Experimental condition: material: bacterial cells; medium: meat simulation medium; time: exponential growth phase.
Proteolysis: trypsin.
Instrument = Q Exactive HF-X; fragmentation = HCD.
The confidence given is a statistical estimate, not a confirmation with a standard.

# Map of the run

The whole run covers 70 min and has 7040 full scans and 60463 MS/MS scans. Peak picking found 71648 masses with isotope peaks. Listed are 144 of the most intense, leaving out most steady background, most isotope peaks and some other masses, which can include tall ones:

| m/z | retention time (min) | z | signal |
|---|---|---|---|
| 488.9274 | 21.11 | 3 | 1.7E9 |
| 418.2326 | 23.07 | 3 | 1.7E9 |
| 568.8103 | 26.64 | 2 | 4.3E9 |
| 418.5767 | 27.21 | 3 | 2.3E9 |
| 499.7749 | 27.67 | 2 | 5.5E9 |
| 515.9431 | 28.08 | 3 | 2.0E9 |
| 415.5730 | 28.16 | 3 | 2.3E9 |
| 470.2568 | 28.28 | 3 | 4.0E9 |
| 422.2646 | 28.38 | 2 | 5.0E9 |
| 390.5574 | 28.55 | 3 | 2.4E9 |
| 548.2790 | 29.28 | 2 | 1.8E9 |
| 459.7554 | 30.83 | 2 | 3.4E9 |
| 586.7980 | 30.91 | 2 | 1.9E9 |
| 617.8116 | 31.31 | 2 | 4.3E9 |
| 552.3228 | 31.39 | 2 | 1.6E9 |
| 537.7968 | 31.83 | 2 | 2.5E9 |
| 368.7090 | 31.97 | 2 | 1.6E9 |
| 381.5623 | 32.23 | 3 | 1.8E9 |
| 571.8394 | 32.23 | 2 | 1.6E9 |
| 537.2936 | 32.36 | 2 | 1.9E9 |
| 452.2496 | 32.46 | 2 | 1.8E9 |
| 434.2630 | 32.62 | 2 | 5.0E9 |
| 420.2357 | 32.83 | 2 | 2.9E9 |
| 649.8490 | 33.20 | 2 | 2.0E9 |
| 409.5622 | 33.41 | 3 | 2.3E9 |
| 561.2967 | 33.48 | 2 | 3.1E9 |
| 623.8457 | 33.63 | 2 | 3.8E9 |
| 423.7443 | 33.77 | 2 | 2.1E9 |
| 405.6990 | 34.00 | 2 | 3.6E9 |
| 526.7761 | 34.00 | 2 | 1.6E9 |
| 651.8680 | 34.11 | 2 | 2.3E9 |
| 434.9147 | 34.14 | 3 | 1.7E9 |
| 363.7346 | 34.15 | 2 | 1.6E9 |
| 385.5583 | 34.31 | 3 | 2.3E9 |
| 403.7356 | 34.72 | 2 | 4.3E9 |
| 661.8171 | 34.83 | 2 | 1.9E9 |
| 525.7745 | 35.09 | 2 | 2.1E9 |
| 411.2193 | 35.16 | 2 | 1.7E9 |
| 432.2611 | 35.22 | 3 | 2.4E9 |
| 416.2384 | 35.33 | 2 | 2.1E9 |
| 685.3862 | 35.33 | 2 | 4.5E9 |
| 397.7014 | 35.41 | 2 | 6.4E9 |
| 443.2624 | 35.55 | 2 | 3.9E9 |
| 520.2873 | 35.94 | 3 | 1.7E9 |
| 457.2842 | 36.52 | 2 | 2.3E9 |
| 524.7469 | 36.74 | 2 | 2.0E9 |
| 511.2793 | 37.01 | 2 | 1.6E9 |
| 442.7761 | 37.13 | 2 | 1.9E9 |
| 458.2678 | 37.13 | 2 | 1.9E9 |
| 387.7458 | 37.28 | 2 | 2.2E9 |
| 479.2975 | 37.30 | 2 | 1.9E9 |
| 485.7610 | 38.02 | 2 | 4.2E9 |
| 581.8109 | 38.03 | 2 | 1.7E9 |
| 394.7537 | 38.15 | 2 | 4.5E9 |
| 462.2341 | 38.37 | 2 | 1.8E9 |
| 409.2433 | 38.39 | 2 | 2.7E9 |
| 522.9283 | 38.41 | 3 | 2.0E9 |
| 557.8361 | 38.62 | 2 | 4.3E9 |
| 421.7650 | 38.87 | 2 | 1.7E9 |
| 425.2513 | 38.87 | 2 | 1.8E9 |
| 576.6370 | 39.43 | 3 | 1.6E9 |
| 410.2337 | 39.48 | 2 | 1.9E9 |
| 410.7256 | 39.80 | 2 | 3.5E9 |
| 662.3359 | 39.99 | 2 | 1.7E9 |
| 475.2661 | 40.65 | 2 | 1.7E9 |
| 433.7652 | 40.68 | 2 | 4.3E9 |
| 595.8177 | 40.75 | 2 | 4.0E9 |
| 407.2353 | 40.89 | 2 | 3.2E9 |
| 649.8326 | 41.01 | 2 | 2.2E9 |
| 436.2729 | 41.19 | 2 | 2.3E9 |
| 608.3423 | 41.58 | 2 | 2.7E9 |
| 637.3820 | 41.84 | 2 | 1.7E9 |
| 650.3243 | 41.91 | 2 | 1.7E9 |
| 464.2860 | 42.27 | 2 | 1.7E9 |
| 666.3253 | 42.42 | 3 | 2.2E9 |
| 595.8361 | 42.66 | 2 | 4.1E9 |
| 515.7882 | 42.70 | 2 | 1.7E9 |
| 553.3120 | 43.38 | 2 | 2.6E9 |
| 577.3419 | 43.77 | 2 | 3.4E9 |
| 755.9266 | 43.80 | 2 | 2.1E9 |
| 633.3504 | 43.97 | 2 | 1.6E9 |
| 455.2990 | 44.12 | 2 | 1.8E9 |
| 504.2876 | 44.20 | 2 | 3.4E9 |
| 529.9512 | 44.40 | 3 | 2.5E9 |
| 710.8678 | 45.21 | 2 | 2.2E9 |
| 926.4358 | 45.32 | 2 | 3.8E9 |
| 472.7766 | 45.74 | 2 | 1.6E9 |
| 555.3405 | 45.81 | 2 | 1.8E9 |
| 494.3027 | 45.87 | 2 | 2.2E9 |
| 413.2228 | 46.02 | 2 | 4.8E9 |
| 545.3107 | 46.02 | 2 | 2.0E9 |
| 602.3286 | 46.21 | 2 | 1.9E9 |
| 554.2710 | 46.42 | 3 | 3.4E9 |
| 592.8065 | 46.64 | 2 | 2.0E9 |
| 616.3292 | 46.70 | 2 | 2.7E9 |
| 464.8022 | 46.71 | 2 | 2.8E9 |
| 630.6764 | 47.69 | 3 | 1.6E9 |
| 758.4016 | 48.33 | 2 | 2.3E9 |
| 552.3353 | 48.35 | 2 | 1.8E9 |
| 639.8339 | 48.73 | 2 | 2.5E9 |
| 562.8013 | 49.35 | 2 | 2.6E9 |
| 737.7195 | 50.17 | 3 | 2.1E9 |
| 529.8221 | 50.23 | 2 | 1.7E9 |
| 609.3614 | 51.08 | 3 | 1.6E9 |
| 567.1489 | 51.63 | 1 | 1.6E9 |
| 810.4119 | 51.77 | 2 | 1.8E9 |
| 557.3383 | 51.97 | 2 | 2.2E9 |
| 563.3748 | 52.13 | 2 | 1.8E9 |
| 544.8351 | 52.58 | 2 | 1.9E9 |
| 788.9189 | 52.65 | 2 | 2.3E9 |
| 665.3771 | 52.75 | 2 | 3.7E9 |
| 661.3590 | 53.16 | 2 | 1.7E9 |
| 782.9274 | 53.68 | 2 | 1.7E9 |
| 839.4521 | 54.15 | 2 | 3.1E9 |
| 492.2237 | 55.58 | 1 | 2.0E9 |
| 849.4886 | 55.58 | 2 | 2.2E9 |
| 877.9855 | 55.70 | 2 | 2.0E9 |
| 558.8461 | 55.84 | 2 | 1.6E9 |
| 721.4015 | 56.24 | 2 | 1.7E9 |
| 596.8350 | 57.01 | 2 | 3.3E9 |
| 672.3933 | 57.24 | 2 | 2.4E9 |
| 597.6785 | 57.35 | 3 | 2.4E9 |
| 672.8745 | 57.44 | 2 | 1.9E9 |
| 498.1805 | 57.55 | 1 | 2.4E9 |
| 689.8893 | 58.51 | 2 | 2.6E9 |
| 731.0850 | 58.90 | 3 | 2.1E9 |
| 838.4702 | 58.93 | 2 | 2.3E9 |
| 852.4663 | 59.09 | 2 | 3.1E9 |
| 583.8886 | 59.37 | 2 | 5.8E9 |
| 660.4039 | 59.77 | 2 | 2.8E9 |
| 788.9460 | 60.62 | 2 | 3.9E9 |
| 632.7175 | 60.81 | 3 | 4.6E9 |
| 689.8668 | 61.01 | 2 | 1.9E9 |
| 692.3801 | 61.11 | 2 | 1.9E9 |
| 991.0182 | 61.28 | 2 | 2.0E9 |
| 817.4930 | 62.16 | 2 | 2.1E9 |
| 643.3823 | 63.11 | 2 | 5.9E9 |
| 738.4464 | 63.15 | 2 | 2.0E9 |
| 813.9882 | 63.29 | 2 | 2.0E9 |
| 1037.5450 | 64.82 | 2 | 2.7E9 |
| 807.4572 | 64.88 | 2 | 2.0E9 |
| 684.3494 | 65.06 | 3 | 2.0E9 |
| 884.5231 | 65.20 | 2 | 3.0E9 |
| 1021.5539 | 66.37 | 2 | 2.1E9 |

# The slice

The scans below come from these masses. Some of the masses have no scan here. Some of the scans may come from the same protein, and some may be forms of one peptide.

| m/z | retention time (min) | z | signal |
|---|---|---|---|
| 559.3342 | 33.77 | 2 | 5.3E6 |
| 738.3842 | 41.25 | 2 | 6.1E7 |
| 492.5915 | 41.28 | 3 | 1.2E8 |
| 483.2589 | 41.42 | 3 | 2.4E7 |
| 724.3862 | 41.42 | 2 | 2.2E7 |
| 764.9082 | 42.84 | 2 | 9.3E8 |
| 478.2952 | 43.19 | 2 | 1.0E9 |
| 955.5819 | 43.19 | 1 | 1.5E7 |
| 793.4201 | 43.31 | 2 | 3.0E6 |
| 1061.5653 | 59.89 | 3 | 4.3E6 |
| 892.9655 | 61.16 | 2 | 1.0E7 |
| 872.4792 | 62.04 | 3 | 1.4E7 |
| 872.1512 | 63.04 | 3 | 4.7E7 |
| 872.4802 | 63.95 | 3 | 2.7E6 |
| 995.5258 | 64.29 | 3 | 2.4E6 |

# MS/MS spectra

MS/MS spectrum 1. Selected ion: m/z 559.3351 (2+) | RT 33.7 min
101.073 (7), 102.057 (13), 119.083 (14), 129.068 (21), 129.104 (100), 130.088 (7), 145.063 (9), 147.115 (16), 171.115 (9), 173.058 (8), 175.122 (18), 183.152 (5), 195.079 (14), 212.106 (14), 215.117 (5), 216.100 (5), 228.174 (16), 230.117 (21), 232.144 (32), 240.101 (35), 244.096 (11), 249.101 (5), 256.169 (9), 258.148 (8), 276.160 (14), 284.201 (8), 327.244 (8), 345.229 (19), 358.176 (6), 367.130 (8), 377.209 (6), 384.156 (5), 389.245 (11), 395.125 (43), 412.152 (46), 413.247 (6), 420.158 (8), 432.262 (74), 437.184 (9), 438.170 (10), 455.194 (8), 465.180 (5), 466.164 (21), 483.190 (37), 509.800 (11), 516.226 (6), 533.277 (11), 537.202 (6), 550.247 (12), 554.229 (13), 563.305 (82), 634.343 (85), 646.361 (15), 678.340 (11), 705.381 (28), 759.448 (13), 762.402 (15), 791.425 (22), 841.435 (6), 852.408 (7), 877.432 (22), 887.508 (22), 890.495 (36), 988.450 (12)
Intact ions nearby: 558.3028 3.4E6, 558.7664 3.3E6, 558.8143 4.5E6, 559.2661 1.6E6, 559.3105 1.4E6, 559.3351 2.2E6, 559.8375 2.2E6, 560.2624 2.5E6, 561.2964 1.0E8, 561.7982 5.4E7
Interpretation: VKVLSVDTEK
Probability correct: 90%
From: 30S ribosomal protein S1 (rpfA, A0A1D2LUN4)
Explained peaks:
101.073 7 ?
102.057 13 E immonium
119.083 14 ?
129.068 21 ?
129.104 100 y1-18
130.088 7 y1-17
145.063 9 ?
147.115 16 y1
171.115 9 ?
173.058 8 ?
175.122 18 ?
183.152 5 ?
195.079 14 ?
212.106 14 ?
215.117 5 ?
216.100 5 ?
228.174 16 b2
230.117 21 ?
232.144 32 ?
240.101 35 ?
244.096 11 ?
249.101 5 ?
256.169 9 ?
258.148 8 y2-18
276.160 14 y2
284.201 8 ?
327.244 8 b3
345.229 19 ?
358.176 6 ?
367.130 8 ?
377.209 6 y3
384.156 5 ?
389.245 11 ?
395.125 43 ?
412.152 46 ?
413.247 6 b8-17^2+
420.158 8 ?
432.262 74 ?
437.184 9 ?
438.170 10 ?
455.194 8 ?
465.180 5 ?
466.164 21 ?
483.190 37 ?
509.800 11 y9^2+
516.226 6 ?
533.277 11 ?
537.202 6 ?
550.247 12 ?
554.229 13 ?
563.305 82 ?
634.343 85 ?
646.361 15 ?
678.340 11 y6
705.381 28 ?
759.448 13 ?
762.402 15 ?
791.425 22 y7
841.435 6 ?
852.408 7 ?
877.432 22 ?
887.508 22 ?
890.495 36 y8
988.450 12 ?
Another precursor seems to contribute: TQQLLQETR (2+, m/z 558.81): y1 175.122, b2 230.117, b3 358.176, y4 533.277, y5 646.361, y6 759.448, y7 887.508

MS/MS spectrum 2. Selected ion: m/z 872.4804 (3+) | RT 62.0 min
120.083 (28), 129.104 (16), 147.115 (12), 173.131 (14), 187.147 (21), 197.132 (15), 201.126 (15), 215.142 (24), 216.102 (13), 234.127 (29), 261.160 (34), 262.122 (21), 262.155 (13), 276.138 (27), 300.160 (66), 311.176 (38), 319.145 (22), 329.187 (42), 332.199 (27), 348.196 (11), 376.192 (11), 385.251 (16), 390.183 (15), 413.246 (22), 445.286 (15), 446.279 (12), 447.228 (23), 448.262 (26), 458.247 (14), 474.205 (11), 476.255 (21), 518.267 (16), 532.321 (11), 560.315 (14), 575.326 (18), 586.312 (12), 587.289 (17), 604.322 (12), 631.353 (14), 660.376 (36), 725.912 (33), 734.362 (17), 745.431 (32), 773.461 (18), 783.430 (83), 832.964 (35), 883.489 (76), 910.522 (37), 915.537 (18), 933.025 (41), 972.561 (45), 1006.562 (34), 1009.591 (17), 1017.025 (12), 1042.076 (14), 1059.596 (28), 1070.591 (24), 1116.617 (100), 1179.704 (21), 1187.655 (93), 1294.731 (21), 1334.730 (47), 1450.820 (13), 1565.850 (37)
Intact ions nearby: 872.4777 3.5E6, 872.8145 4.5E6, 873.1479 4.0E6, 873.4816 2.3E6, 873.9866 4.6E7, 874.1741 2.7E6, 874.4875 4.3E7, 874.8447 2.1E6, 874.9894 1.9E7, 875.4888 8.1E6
Interpretation: LTNFGAFVTVN[+0.9840]GVDGLVHISQLANK
Probability correct: 99%
From: 30S ribosomal protein S1 (rpfA, A0A1D2LUN4)
Explained peaks:
120.083 28 F immonium
129.104 16 y1-18
147.115 12 y1
173.131 14 internal VT-28
187.147 21 a2
197.132 15 b2-18
201.126 15 internal VT
215.142 24 b2
216.102 13 internal TN
234.127 29 internal NF-28
261.160 34 y2
262.122 21 internal NF
262.155 13 ?
276.138 27 internal FGA
300.160 66 ?
311.176 38 b3-18
319.145 22 internal NFG
329.187 42 b3
332.199 27 y3
348.196 11 internal FVT
376.192 11 ?
385.251 16 ?
390.183 15 internal NFGA
413.246 22 ?
445.286 15 y4
446.279 12 ?
447.228 23 ?
448.262 26 a4
458.247 14 b4-18
474.205 11 ?
476.255 21 b4
518.267 16 ?
532.321 11 ?
560.315 14 ?
575.326 18 ?
586.312 12 b6-18
587.289 17 b6-17
604.322 12 b6
631.353 14 ?
660.376 36 y6
725.912 33 y14^2+
734.362 17 b7-17
745.431 32 ?
773.461 18 y7
783.430 83 y15^2+
832.964 35 y16^2+
883.489 76 y17^2+
910.522 37 y8
915.537 18 ?
933.025 41 y18^2+
972.561 45 ?
1006.562 34 y19^2+
1009.591 17 y9
1017.025 12 ?
1042.076 14 y20^2+
1059.596 28 ?
1070.591 24 y21^2+
1116.617 100 ?
1179.704 21 y11
1187.655 93 ?
1294.731 21 y12
1334.730 47 ?
1450.820 13 y14
1565.850 37 y15

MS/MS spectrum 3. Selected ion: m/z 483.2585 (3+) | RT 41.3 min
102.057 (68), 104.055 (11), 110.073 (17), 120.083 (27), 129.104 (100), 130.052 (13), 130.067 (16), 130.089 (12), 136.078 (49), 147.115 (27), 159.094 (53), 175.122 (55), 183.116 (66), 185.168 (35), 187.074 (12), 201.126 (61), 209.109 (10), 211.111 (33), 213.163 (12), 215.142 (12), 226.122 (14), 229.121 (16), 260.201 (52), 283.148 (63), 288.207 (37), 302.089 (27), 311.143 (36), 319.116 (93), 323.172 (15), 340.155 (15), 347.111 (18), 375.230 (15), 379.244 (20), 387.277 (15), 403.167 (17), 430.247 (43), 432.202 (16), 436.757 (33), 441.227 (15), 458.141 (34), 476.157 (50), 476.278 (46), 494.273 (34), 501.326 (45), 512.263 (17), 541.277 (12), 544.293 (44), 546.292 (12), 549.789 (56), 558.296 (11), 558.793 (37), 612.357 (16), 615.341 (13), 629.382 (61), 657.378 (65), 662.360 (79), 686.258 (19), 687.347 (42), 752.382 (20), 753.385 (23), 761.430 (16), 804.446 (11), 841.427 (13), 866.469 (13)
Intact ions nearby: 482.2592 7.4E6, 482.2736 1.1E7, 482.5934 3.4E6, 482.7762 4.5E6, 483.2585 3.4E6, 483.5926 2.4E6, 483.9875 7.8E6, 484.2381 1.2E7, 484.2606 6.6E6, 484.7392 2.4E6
Interpretation: TKAAEGEVWTDLK
Probability correct: 99%
From: 30S ribosomal protein S1 (rpfA, A0A1D2LUN4)
Explained peaks:
102.057 68 E immonium
104.055 11 ?
110.073 17 ?
120.083 27 ?
129.104 100 y1-18
130.052 13 ?
130.067 16 ?
130.089 12 y1-17
136.078 49 ?
147.115 27 y1
159.094 53 W immonium
175.122 55 ?
183.116 66 ?
185.168 35 ?
187.074 12 ?
201.126 61 ?
209.109 10 ?
211.111 33 ?
213.163 12 ?
215.142 12 ?
226.122 14 ?
229.121 16 ?
260.201 52 y2
283.148 63 ?
288.207 37 ?
302.089 27 ?
311.143 36 ?
319.116 93 ?
323.172 15 y5-17^2+
340.155 15 ?
347.111 18 ?
375.230 15 y3
379.244 20 ?
387.277 15 ?
403.167 17 ?
430.247 43 ?
432.202 16 ?
436.757 33 ?
441.227 15 ?
458.141 34 ?
476.157 50 ?
476.278 46 y4
494.273 34 ?
501.326 45 ?
512.263 17 ?
541.277 12 ?
544.293 44 ?
546.292 12 ?
549.789 56 ?
558.296 11 b6
558.793 37 ?
612.357 16 ?
615.341 13 ?
629.382 61 ?
657.378 65 ?
662.360 79 y5
686.258 19 ?
687.347 42 b7
752.382 20 ?
753.385 23 ?
761.430 16 y6
804.446 11 ?
841.427 13 ?
866.469 13 ?

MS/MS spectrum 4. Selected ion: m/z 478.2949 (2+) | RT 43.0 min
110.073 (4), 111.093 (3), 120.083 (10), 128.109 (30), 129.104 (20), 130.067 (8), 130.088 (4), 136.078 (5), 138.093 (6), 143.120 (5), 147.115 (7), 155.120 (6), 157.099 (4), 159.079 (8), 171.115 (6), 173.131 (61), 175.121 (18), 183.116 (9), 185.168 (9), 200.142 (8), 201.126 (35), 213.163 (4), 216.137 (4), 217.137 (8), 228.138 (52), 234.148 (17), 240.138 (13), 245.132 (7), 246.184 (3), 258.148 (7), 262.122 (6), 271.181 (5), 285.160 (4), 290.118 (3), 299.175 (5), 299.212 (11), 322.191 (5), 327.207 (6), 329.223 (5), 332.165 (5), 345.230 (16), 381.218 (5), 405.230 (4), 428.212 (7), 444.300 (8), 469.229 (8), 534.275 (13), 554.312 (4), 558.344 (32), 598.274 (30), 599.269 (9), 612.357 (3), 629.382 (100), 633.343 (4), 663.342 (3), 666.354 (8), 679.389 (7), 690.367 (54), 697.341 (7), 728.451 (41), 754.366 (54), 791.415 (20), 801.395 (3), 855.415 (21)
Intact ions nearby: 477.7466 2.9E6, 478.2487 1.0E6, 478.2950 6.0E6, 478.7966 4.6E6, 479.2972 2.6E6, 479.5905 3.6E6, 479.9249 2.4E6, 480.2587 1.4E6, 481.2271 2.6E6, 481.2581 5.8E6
Interpretation: GGLVANVGIR
Probability correct: 99%
From: 30S ribosomal protein S1 (rpfA, A0A1D2LUN4)
Explained peaks:
110.073 4 ?
111.093 3 ?
120.083 10 ?
128.109 30 ?
129.104 20 ?
130.067 8 ?
130.088 4 ?
136.078 5 ?
138.093 6 ?
143.120 5 ?
147.115 7 ?
155.120 6 ?
157.099 4 ?
159.079 8 ?
171.115 6 ?
173.131 61 ?
175.121 18 y1
183.116 9 ?
185.168 9 ?
200.142 8 a3
201.126 35 ?
213.163 4 ?
216.137 4 ?
217.137 8 ?
228.138 52 b3
234.148 17 ?
240.138 13 ?
245.132 7 ?
246.184 3 ?
258.148 7 ?
262.122 6 ?
271.181 5 y2-17
285.160 4 internal VAN
290.118 3 ?
299.175 5 ?
299.212 11 a4
322.191 5 ?
327.207 6 b4
329.223 5 ?
332.165 5 ?
345.230 16 y3
381.218 5 ?
405.230 4 ?
428.212 7 ?
444.300 8 y4
469.229 8 ?
534.275 13 ?
554.312 4 ?
558.344 32 y5
598.274 30 ?
599.269 9 ?
612.357 3 y6-17
629.382 100 y6
633.343 4 ?
663.342 3 ?
666.354 8 ?
679.389 7 ?
690.367 54 ?
697.341 7 ?
728.451 41 y7
754.366 54 ?
791.415 20 ?
801.395 3 ?
855.415 21 ?

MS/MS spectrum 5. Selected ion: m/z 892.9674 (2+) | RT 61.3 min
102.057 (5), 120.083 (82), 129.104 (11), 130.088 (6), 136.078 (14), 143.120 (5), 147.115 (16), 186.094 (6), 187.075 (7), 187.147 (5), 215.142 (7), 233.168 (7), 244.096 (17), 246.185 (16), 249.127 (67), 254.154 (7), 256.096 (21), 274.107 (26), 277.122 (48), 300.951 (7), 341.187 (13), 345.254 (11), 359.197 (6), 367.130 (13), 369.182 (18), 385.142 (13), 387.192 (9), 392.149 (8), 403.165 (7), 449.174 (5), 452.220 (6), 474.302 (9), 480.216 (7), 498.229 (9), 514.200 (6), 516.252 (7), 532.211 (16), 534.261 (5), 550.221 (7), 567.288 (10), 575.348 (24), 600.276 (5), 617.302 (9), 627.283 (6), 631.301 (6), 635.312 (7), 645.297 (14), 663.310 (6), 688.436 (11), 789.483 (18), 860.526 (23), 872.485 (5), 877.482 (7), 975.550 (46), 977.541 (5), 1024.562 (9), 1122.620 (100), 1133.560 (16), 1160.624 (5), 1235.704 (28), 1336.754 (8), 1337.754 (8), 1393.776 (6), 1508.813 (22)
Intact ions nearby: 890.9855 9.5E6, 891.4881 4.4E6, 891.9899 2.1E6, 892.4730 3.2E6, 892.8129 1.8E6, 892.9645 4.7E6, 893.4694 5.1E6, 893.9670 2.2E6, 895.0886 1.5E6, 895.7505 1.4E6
Interpretation: FEN[+0.9840]GTIFDATITEVVK
Probability correct: 99%
From: 30S ribosomal protein S1 (rpfA, A0A1D2LUN4)
Explained peaks:
102.057 5 E immonium
120.083 82 F immonium
129.104 11 y1-18
130.088 6 y1-17
136.078 14 ?
143.120 5 ?
147.115 16 y1
186.094 6 ?
187.075 7 internal DA
187.147 5 internal TI-28
215.142 7 internal TI
233.168 7 ?
244.096 17 ?
246.185 16 y2
249.127 67 a2
254.154 7 ?
256.096 21 internal N[+0.9840]GT-18
274.107 26 internal N[+0.9840]GT
277.122 48 b2
300.951 7 ?
341.187 13 ?
345.254 11 y3
359.197 6 ?
367.130 13 ?
369.182 18 ?
385.142 13 ?
387.192 9 internal N[+0.9840]GTI
392.149 8 b3
403.165 7 ?
449.174 5 b4
452.220 6 ?
474.302 9 y4
480.216 7 ?
498.229 9 ?
514.200 6 ?
516.252 7 ?
532.211 16 b5-18
534.261 5 ?
550.221 7 b5
567.288 10 ?
575.348 24 y5
600.276 5 ?
617.302 9 ?
627.283 6 ?
631.301 6 ?
635.312 7 a6
645.297 14 b6-18
663.310 6 b6
688.436 11 y6
789.483 18 y7
860.526 23 y8
872.485 5 ?
877.482 7 ?
975.550 46 y9
977.541 5 ?
1024.562 9 ?
1122.620 100 y10
1133.560 16 ?
1160.624 5 ?
1235.704 28 y11
1336.754 8 y12
1337.754 8 y12 isotope
1393.776 6 y13
1508.813 22 y14

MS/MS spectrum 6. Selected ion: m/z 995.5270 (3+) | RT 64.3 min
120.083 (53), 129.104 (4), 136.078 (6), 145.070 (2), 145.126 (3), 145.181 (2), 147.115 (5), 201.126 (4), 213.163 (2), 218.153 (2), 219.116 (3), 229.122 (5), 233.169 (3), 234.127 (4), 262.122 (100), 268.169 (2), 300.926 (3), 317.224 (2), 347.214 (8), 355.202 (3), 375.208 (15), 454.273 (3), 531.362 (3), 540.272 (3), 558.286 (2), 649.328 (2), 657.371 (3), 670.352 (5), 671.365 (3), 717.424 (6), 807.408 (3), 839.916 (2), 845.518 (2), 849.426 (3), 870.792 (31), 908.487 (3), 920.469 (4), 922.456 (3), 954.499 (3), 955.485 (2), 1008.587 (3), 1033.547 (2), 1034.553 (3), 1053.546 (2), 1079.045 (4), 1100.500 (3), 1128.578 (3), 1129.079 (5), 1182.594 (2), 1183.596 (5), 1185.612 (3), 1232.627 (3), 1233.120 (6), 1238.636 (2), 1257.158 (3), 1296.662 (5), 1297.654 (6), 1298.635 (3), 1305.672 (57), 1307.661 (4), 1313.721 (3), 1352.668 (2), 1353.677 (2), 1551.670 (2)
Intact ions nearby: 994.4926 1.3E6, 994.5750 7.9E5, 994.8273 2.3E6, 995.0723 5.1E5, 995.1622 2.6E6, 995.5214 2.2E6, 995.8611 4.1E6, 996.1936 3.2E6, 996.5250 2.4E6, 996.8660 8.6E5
Interpretation: [+43.0058]-AFIPGSLVTDHFVEDFSAYKGETLAVK
Probability correct: 30%
From: 30S ribosomal protein S1 (rpfA, A0A1D2LUN4), if the peptide is right
Explained peaks:
120.083 53 F immonium
129.104 4 y1-18
136.078 6 Y immonium
145.070 2 ?
145.126 3 ?
145.181 2 ?
147.115 5 y1
201.126 4 internal SL
213.163 2 internal LV
218.153 2 ?
219.116 3 ?
229.122 5 internal VE
233.169 3 ?
234.127 4 a2
262.122 100 b2
268.169 2 internal IPG
300.926 3 ?
317.224 2 y3
347.214 8 a3
355.202 3 internal IPGS
375.208 15 b3
454.273 3 internal PGSLV
531.362 3 y5
540.272 3 ?
558.286 2 ?
649.328 2 ?
657.371 3 y12^2+
670.352 5 ?
671.365 3 ?
717.424 6 y7
807.408 3 ?
839.916 2 ?
845.518 2 y8
849.426 3 ?
870.792 31 y24^3+
908.487 3 y25^3+
920.469 4 ?
922.456 3 ?
954.499 3 ?
955.485 2 ?
1008.587 3 y9
1033.547 2 ?
1034.553 3 ?
1053.546 2 ?
1079.045 4 y19^2+
1100.500 3 ?
1128.578 3 y20^2+
1129.079 5 y20^2+ isotope
1182.594 2 ?
1183.596 5 ?
1185.612 3 ?
1232.627 3 ?
1233.120 6 ?
1238.636 2 ?
1257.158 3 y23^2+
1296.662 5 y24-18^2+
1297.654 6 ?
1298.635 3 ?
1305.672 57 y24^2+
1307.661 4 ?
1313.721 3 y12
1352.668 2 ?
1353.677 2 ?
1551.670 2 ?

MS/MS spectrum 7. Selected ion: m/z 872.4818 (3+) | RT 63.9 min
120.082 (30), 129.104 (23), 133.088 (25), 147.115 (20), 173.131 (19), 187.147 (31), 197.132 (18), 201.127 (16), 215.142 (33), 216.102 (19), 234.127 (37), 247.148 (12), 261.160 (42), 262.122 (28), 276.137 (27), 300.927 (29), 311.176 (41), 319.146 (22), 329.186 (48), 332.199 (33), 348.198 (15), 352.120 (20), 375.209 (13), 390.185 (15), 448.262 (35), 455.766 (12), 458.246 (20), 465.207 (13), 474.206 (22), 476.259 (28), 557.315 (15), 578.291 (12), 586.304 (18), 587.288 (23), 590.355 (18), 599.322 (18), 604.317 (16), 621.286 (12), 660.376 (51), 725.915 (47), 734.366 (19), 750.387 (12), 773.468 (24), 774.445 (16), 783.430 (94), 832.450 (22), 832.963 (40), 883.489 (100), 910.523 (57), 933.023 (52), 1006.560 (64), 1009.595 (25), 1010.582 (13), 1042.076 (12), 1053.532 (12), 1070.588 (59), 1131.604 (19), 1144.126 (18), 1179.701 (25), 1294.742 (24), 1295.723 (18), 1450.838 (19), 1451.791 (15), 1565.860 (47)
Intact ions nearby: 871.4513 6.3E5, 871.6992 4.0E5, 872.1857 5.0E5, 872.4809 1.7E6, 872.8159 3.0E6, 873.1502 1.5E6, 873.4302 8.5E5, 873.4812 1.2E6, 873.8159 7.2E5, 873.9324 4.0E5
The same precursor as scan 2, but 2 min later. Recurring here: that scan's y15, y15^2+, y16^2+, y17^2+, y18^2+, y19^2+, y20^2+ and y21^2+.
Interpretation: LTNFGAFVTVN[+0.9840]GVDGLVHISQLANK
Probability correct: 99%
From: 30S ribosomal protein S1 (rpfA, A0A1D2LUN4)
Explained peaks:
120.082 30 F immonium
129.104 23 y1-18
133.088 25 ?
147.115 20 y1
173.131 19 internal VT-28
187.147 31 a2
197.132 18 b2-18
201.127 16 internal VT
215.142 33 b2
216.102 19 internal TN
234.127 37 internal NF-28
247.148 12 internal FV
261.160 42 y2
262.122 28 internal NF
276.137 27 internal FGA
300.927 29 ?
311.176 41 b3-18
319.146 22 internal NFG
329.186 48 b3
332.199 33 y3
348.198 15 internal FVT
352.120 20 ?
375.209 13 internal GAFV
390.185 15 internal NFGA
448.262 35 a4
455.766 12 y8^2+
458.246 20 b4-18
465.207 13 ?
474.206 22 ?
476.259 28 b4
557.315 15 ?
578.291 12 ?
586.304 18 b6-18
587.288 23 b6-17
590.355 18 y11^2+
599.322 18 ?
604.317 16 b6
621.286 12 ?
660.376 51 y6
725.915 47 y14^2+
734.366 19 b7-17
750.387 12 ?
773.468 24 y7
774.445 16 ?
783.430 94 y15^2+
832.450 22 b8-18
832.963 40 y16^2+
883.489 100 y17^2+
910.523 57 y8
933.023 52 y18^2+
1006.560 64 y19^2+
1009.595 25 y9
1010.582 13 ?
1042.076 12 y20^2+
1053.532 12 ?
1070.588 59 y21^2+
1131.604 19 ?
1144.126 18 y22^2+
1179.701 25 y11
1294.742 24 y12
1295.723 18 ?
1450.838 19 ?
1451.791 15 ?
1565.860 47 y15

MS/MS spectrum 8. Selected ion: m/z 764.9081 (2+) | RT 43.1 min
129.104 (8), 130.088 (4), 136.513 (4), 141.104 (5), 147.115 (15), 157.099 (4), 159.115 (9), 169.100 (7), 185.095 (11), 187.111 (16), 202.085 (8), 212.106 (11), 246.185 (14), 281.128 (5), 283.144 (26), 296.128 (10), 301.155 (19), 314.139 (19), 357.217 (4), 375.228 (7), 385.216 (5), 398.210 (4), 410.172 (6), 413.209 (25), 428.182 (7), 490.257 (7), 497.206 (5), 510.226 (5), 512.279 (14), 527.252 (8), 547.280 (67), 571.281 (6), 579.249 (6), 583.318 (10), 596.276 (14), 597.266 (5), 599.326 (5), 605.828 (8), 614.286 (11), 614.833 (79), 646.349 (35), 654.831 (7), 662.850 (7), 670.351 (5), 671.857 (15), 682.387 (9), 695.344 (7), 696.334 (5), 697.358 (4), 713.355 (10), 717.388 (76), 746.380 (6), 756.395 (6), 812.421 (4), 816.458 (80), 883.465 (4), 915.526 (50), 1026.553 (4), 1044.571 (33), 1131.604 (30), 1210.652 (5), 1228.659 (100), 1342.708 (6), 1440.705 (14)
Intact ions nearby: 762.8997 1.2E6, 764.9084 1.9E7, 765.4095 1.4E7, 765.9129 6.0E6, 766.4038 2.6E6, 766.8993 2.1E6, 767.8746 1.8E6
Interpretation: VSNPSEVVAVGDEVK
Probability correct: 99%
From: 30S ribosomal protein S1 (rpfA, A0A1D2LUN4)
Explained peaks:
129.104 8 y1-18
130.088 4 y1-17
136.513 4 ?
141.104 5 ?
147.115 15 y1
157.099 4 internal VG
159.115 9 a2
169.100 7 b2-18
185.095 11 internal PS
187.111 16 b2
202.085 8 internal SN
212.106 11 internal NP
246.185 14 y2
281.128 5 ?
283.144 26 b3-18
296.128 10 internal PSE-18
301.155 19 b3
314.139 19 internal PSE
357.217 4 y3-18
375.228 7 y3
385.216 5 ?
398.210 4 b4
410.172 6 ?
413.209 25 internal PSEV
428.182 7 internal NPSE
490.257 7 y4
497.206 5 ?
510.226 5 ?
512.279 14 internal PSEVV
527.252 8 ?
547.280 67 y5
571.281 6 ?
579.249 6 ?
583.318 10 internal PSEVVA
596.276 14 b6-18
597.266 5 ?
599.326 5 ?
605.828 8 y12-18^2+
614.286 11 b6
614.833 79 y12^2+
646.349 35 y6
654.831 7 ?
662.850 7 y13-18^2+
670.351 5 ?
671.857 15 y13^2+
682.387 9 ?
695.344 7 b7-18
696.334 5 b7-17
697.358 4 ?
713.355 10 b7
717.388 76 y7
746.380 6 ?
756.395 6 prec-17^2+
812.421 4 b8
816.458 80 y8
883.465 4 b9
915.526 50 y9
1026.553 4 y10-18
1044.571 33 y10
1131.604 30 y11
1210.652 5 y12-18
1228.659 100 y12
1342.708 6 y13
1440.705 14 ?

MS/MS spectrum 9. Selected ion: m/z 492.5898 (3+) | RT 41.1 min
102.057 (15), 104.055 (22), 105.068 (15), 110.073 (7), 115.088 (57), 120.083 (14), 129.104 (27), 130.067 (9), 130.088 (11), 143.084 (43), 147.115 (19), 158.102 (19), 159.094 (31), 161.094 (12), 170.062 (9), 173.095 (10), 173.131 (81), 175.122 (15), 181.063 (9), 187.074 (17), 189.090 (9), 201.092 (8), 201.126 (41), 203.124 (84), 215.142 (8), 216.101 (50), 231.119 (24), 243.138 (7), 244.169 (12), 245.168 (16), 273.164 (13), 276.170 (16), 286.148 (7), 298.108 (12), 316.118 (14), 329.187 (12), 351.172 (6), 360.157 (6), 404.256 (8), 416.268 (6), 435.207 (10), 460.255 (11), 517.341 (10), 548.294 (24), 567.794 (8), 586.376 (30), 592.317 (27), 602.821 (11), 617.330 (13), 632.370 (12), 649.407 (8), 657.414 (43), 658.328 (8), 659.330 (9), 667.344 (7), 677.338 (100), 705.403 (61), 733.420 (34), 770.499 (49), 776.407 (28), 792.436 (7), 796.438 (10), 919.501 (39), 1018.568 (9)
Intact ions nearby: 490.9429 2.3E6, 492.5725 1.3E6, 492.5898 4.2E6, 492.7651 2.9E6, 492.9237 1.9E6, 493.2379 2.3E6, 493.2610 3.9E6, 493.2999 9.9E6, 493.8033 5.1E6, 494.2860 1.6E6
Interpretation: AAEGEVWTDLKEK
Probability correct: 99%
From: 30S ribosomal protein S1 (rpfA, A0A1D2LUN4)
Explained peaks:
102.057 15 E immonium
104.055 22 ?
105.068 15 ?
110.073 7 ?
115.088 57 a2
120.083 14 ?
129.104 27 y1-18
130.067 9 ?
130.088 11 y1-17
143.084 43 b2
147.115 19 y1
158.102 19 ?
159.094 31 W immonium
161.094 12 ?
170.062 9 ?
173.095 10 ?
173.131 81 ?
175.122 15 ?
181.063 9 ?
187.074 17 ?
189.090 9 ?
201.092 8 ?
201.126 41 ?
203.124 84 ?
215.142 8 ?
216.101 50 ?
231.119 24 ?
243.138 7 ?
244.169 12 ?
245.168 16 ?
273.164 13 ?
276.170 16 ?
286.148 7 ?
298.108 12 internal EGE-18
316.118 14 internal EGE
329.187 12 ?
351.172 6 ?
360.157 6 ?
404.256 8 y3
416.268 6 ?
435.207 10 ?
460.255 11 y7^2+
517.341 10 y4
548.294 24 ?
567.794 8 ?
586.376 30 ?
592.317 27 ?
602.821 11 y10^2+
617.330 13 ?
632.370 12 y5
649.407 8 ?
657.414 43 ?
658.328 8 ?
659.330 9 ?
667.344 7 y11^2+
677.338 100 ?
705.403 61 ?
733.420 34 y6
770.499 49 ?
776.407 28 ?
792.436 7 ?
796.438 10 ?
919.501 39 y7
1018.568 9 y8
Another precursor seems to contribute: SQLAGIIQR (2+, m/z 493.30): y1 175.122, b2 216.101, b3 329.187, y3 416.268, y5 586.376, y6 657.414, y7 770.499

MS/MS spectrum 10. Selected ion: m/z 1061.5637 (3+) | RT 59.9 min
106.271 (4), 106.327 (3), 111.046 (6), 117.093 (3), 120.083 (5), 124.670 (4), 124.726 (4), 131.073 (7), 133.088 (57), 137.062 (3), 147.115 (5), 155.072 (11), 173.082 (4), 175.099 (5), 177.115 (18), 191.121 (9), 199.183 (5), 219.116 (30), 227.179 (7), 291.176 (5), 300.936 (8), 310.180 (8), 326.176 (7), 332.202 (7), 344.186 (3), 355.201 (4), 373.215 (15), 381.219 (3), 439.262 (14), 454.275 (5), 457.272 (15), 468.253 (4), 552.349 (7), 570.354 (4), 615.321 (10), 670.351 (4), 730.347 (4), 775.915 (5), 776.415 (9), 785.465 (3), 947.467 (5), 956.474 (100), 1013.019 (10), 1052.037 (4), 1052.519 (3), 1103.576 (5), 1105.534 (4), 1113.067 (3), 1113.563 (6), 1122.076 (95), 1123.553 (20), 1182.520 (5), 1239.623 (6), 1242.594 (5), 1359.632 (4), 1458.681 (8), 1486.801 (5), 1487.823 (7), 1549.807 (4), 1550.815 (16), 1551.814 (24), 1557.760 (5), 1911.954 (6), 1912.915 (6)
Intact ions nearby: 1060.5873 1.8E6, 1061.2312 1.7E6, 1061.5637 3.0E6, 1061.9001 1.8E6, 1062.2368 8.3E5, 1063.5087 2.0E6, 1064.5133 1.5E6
Interpretation: GGLVAN[+0.9840]VGIRAFIPGSLVTDHFVEDFSAYK as its M+2 isotope
Probability correct: 80%
Lower-ranked matches: GGLVANVGIRAFIPGSLVTDHFVEDFSAYK as its M+3 isotope (10%)
Either deamidation, or the instrument picked a heavier isotope.
From: 30S ribosomal protein S1 (rpfA, A0A1D2LUN4)
Explained peaks for the first candidate:
106.271 4 ?
106.327 3 ?
111.046 6 ?
117.093 3 ?
120.083 5 F immonium
124.670 4 ?
124.726 4 ?
131.073 7 ?
133.088 57 ?
137.062 3 ?
147.115 5 y1
155.072 11 ?
173.082 4 ?
175.099 5 ?
177.115 18 ?
191.121 9 internal AF-28
199.183 5 ?
219.116 30 internal AF
227.179 7 ?
291.176 5 ?
300.936 8 ?
310.180 8 y2
326.176 7 ?
332.202 7 internal AFI
344.186 3 ?
355.201 4 internal IPGS
373.215 15 ?
381.219 3 y3
439.262 14 ?
454.275 5 internal PGSLV
457.272 15 ?
468.253 4 y4
552.349 7 ?
570.354 4 ?
615.321 10 y5
670.351 4 ?
730.347 4 y6
775.915 5 ?
776.415 9 ?
785.465 3 ?
947.467 5 y17-18^2+
956.474 100 y17^2+
1013.019 10 y18^2+
1052.037 4 ?
1052.519 3 ?
1103.576 5 ?
1105.534 4 y9
1113.067 3 y20-18^2+
1113.563 6 y20-17^2+
1122.076 95 y20^2+
1123.553 20 ?
1182.520 5 ?
1239.623 6 ?
1242.594 5 y10
1359.632 4 ?
1458.681 8 y12
1486.801 5 ?
1487.823 7 ?
1549.807 4 ?
1550.815 16 ?
1551.814 24 ?
1557.760 5 y13
1911.954 6 y17
1912.915 6 ?

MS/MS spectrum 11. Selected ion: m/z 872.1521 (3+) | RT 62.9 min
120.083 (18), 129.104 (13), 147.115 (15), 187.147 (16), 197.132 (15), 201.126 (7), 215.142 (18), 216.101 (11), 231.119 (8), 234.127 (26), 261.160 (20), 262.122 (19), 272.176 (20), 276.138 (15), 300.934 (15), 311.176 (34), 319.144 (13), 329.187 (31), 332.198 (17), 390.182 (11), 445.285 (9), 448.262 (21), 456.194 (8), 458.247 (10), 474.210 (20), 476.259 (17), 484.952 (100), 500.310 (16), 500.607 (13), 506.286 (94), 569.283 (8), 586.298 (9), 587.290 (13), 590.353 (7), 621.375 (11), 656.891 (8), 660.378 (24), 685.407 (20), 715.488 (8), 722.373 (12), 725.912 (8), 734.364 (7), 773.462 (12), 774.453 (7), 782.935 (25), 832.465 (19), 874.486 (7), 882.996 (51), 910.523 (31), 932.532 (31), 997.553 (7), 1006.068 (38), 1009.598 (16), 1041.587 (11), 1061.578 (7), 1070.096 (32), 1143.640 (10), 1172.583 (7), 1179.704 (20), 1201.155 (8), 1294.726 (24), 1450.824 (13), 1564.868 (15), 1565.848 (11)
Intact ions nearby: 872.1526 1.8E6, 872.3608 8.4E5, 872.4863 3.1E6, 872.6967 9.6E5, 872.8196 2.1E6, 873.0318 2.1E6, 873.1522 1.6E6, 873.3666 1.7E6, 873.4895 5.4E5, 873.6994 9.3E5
Relative to scan 2, the neutral mass is about 0.98 Da lighter. The peaks in common include that scan's y6, y7, y8, y9, y11, y12, y14 and y14^2+. Moved by the same mass, divided by the ion's charge: that scan's y15 to 1564.868, y15^2+ to 782.935, y16^2+ to 832.465, y17^2+ to 882.996, y18^2+ to 932.532.
Interpretation: LTNFGAFVTVNGVDGLVHISQLANK
Probability correct: 99%
From: 30S ribosomal protein S1 (rpfA, A0A1D2LUN4)
Explained peaks:
120.083 18 F immonium
129.104 13 y1-18
147.115 15 y1
187.147 16 a2
197.132 15 b2-18
201.126 7 internal VT
215.142 18 b2
216.101 11 internal TN
231.119 8 ?
234.127 26 internal NF-28
261.160 20 y2
262.122 19 internal NF
272.176 20 ?
276.138 15 internal FGA
300.934 15 ?
311.176 34 b3-18
319.144 13 internal NFG
329.187 31 b3
332.198 17 y3
390.182 11 internal NFGA
445.285 9 y4
448.262 21 a4
456.194 8 ?
458.247 10 b4-18
474.210 20 ?
476.259 17 b4
484.952 100 ?
500.310 16 ?
500.607 13 ?
506.286 94 ?
569.283 8 ?
586.298 9 ?
587.290 13 b6-17
590.353 7 y11^2+
621.375 11 ?
656.891 8 ?
660.378 24 y6
685.407 20 ?
715.488 8 ?
722.373 12 ?
725.912 8 y14^2+
734.364 7 b7-17
773.462 12 y7
774.453 7 ?
782.935 25 y15^2+
832.465 19 y16^2+
874.486 7 y17-17^2+
882.996 51 y17^2+
910.523 31 y8
932.532 31 y18^2+
997.553 7 y19-17^2+
1006.068 38 y19^2+
1009.598 16 y9
1041.587 11 y20^2+
1061.578 7 y21-17^2+
1070.096 32 y21^2+
1143.640 10 y22^2+
1172.583 7 ?
1179.704 20 y11
1201.155 8 ?
1294.726 24 y12
1450.824 13 y14
1564.868 15 y15
1565.848 11 ?

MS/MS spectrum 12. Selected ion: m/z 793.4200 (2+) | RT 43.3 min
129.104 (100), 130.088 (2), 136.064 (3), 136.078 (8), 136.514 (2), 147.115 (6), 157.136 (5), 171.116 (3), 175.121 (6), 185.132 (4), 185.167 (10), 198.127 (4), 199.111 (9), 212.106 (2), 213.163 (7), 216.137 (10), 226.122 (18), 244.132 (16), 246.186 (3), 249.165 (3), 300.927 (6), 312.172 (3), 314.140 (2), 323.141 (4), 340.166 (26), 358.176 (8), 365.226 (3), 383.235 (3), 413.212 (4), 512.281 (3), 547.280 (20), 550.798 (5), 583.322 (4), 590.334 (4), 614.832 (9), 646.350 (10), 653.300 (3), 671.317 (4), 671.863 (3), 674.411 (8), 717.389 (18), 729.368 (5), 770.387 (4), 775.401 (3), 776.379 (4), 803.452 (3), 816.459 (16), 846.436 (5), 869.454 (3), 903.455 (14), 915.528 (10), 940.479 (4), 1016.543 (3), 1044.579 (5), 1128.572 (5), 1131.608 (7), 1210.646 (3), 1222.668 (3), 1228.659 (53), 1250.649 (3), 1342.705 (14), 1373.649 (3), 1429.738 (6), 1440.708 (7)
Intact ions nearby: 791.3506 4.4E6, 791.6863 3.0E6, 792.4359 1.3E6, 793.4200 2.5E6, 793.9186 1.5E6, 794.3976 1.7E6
Compared with scan 8, this peptide measures about 57.02 Da heavier. Recurring here: scan 8's y7, y8, y9, y10, y11, y12, y12^2+ and y13. Moved by the same mass: that scan's b2 to 244.132, b3 to 358.176, b7 to 770.387, b8 to 869.454, b9 to 940.479.
Interpretation: [+57.0215]-VSNPSEVVAVGDEVK
Probability correct: 85%
From: 30S ribosomal protein S1 (rpfA, A0A1D2LUN4)
Explained peaks:
129.104 100 a1
130.088 2 y1-17
136.064 3 ?
136.078 8 ?
136.514 2 ?
147.115 6 y1
157.136 5 ?
171.116 3 internal VA
175.121 6 ?
185.132 4 ?
185.167 10 ?
198.127 4 ?
199.111 9 ?
212.106 2 internal NP
213.163 7 ?
216.137 10 a2
226.122 18 b2-18
244.132 16 b2
246.186 3 y2
249.165 3 ?
300.927 6 ?
312.172 3 ?
314.140 2 internal PSE
323.141 4 ?
340.166 26 b3-18
358.176 8 b3
365.226 3 ?
383.235 3 ?
413.212 4 internal PSEV
512.281 3 internal PSEVV
547.280 20 y5
550.798 5 ?
583.322 4 ?
590.334 4 ?
614.832 9 y12^2+
646.350 10 y6
653.300 3 b6-18
671.317 4 ?
671.863 3 ?
674.411 8 ?
717.389 18 y7
729.368 5 ?
770.387 4 b7
775.401 3 ?
776.379 4 ?
803.452 3 ?
816.459 16 y8
846.436 5 ?
869.454 3 b8
903.455 14 ?
915.528 10 y9
940.479 4 b9
1016.543 3 ?
1044.579 5 y10
1128.572 5 ?
1131.608 7 y11
1210.646 3 y12-18
1222.668 3 ?
1228.659 53 y12
1250.649 3 ?
1342.705 14 y13
1373.649 3 ?
1429.738 6 y14
1440.708 7 ?

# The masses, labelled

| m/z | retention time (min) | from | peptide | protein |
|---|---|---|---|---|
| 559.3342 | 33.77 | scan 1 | VKVLSVDTEK | rpfA |
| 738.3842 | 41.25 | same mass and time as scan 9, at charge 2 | AAEGEVWTDLKEK | rpfA |
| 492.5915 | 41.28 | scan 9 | AAEGEVWTDLKEK | rpfA |
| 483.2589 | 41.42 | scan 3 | TKAAEGEVWTDLK | rpfA |
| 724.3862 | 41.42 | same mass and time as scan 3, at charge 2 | TKAAEGEVWTDLK | rpfA |
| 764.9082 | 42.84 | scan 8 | VSNPSEVVAVGDEVK | rpfA |
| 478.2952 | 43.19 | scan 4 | GGLVANVGIR | rpfA |
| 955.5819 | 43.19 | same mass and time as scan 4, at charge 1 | GGLVANVGIR | rpfA |
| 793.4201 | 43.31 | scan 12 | [+57.0215]-VSNPSEVVAVGDEVK | rpfA |
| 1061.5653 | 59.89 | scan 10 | GGLVAN[+0.9840]VGIRAFIPGSLVTDHFVEDFSAYK as its M+2 isotope (uncertain) | rpfA |
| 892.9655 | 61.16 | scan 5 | FEN[+0.9840]GTIFDATITEVVK | rpfA |
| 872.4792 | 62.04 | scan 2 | LTNFGAFVTVN[+0.9840]GVDGLVHISQLANK | rpfA |
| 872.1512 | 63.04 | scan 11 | LTNFGAFVTVNGVDGLVHISQLANK | rpfA |
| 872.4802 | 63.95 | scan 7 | LTNFGAFVTVN[+0.9840]GVDGLVHISQLANK | rpfA |
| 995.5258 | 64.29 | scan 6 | [+43.0058]-AFIPGSLVTDHFVEDFSAYKGETLAVK (only a guess) | rpfA, if the peptide is right |

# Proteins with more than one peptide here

- Scans 1, 2, 3, 4, 5, 7, 8, 9, 10, 11 and 12: 8 peptides of 30S ribosomal protein S1 (rpfA, A0A1D2LUN4). These scans cover residues 84-144, 198-222 and 224-248 of its 393 residues. Scan 6 may belong here too.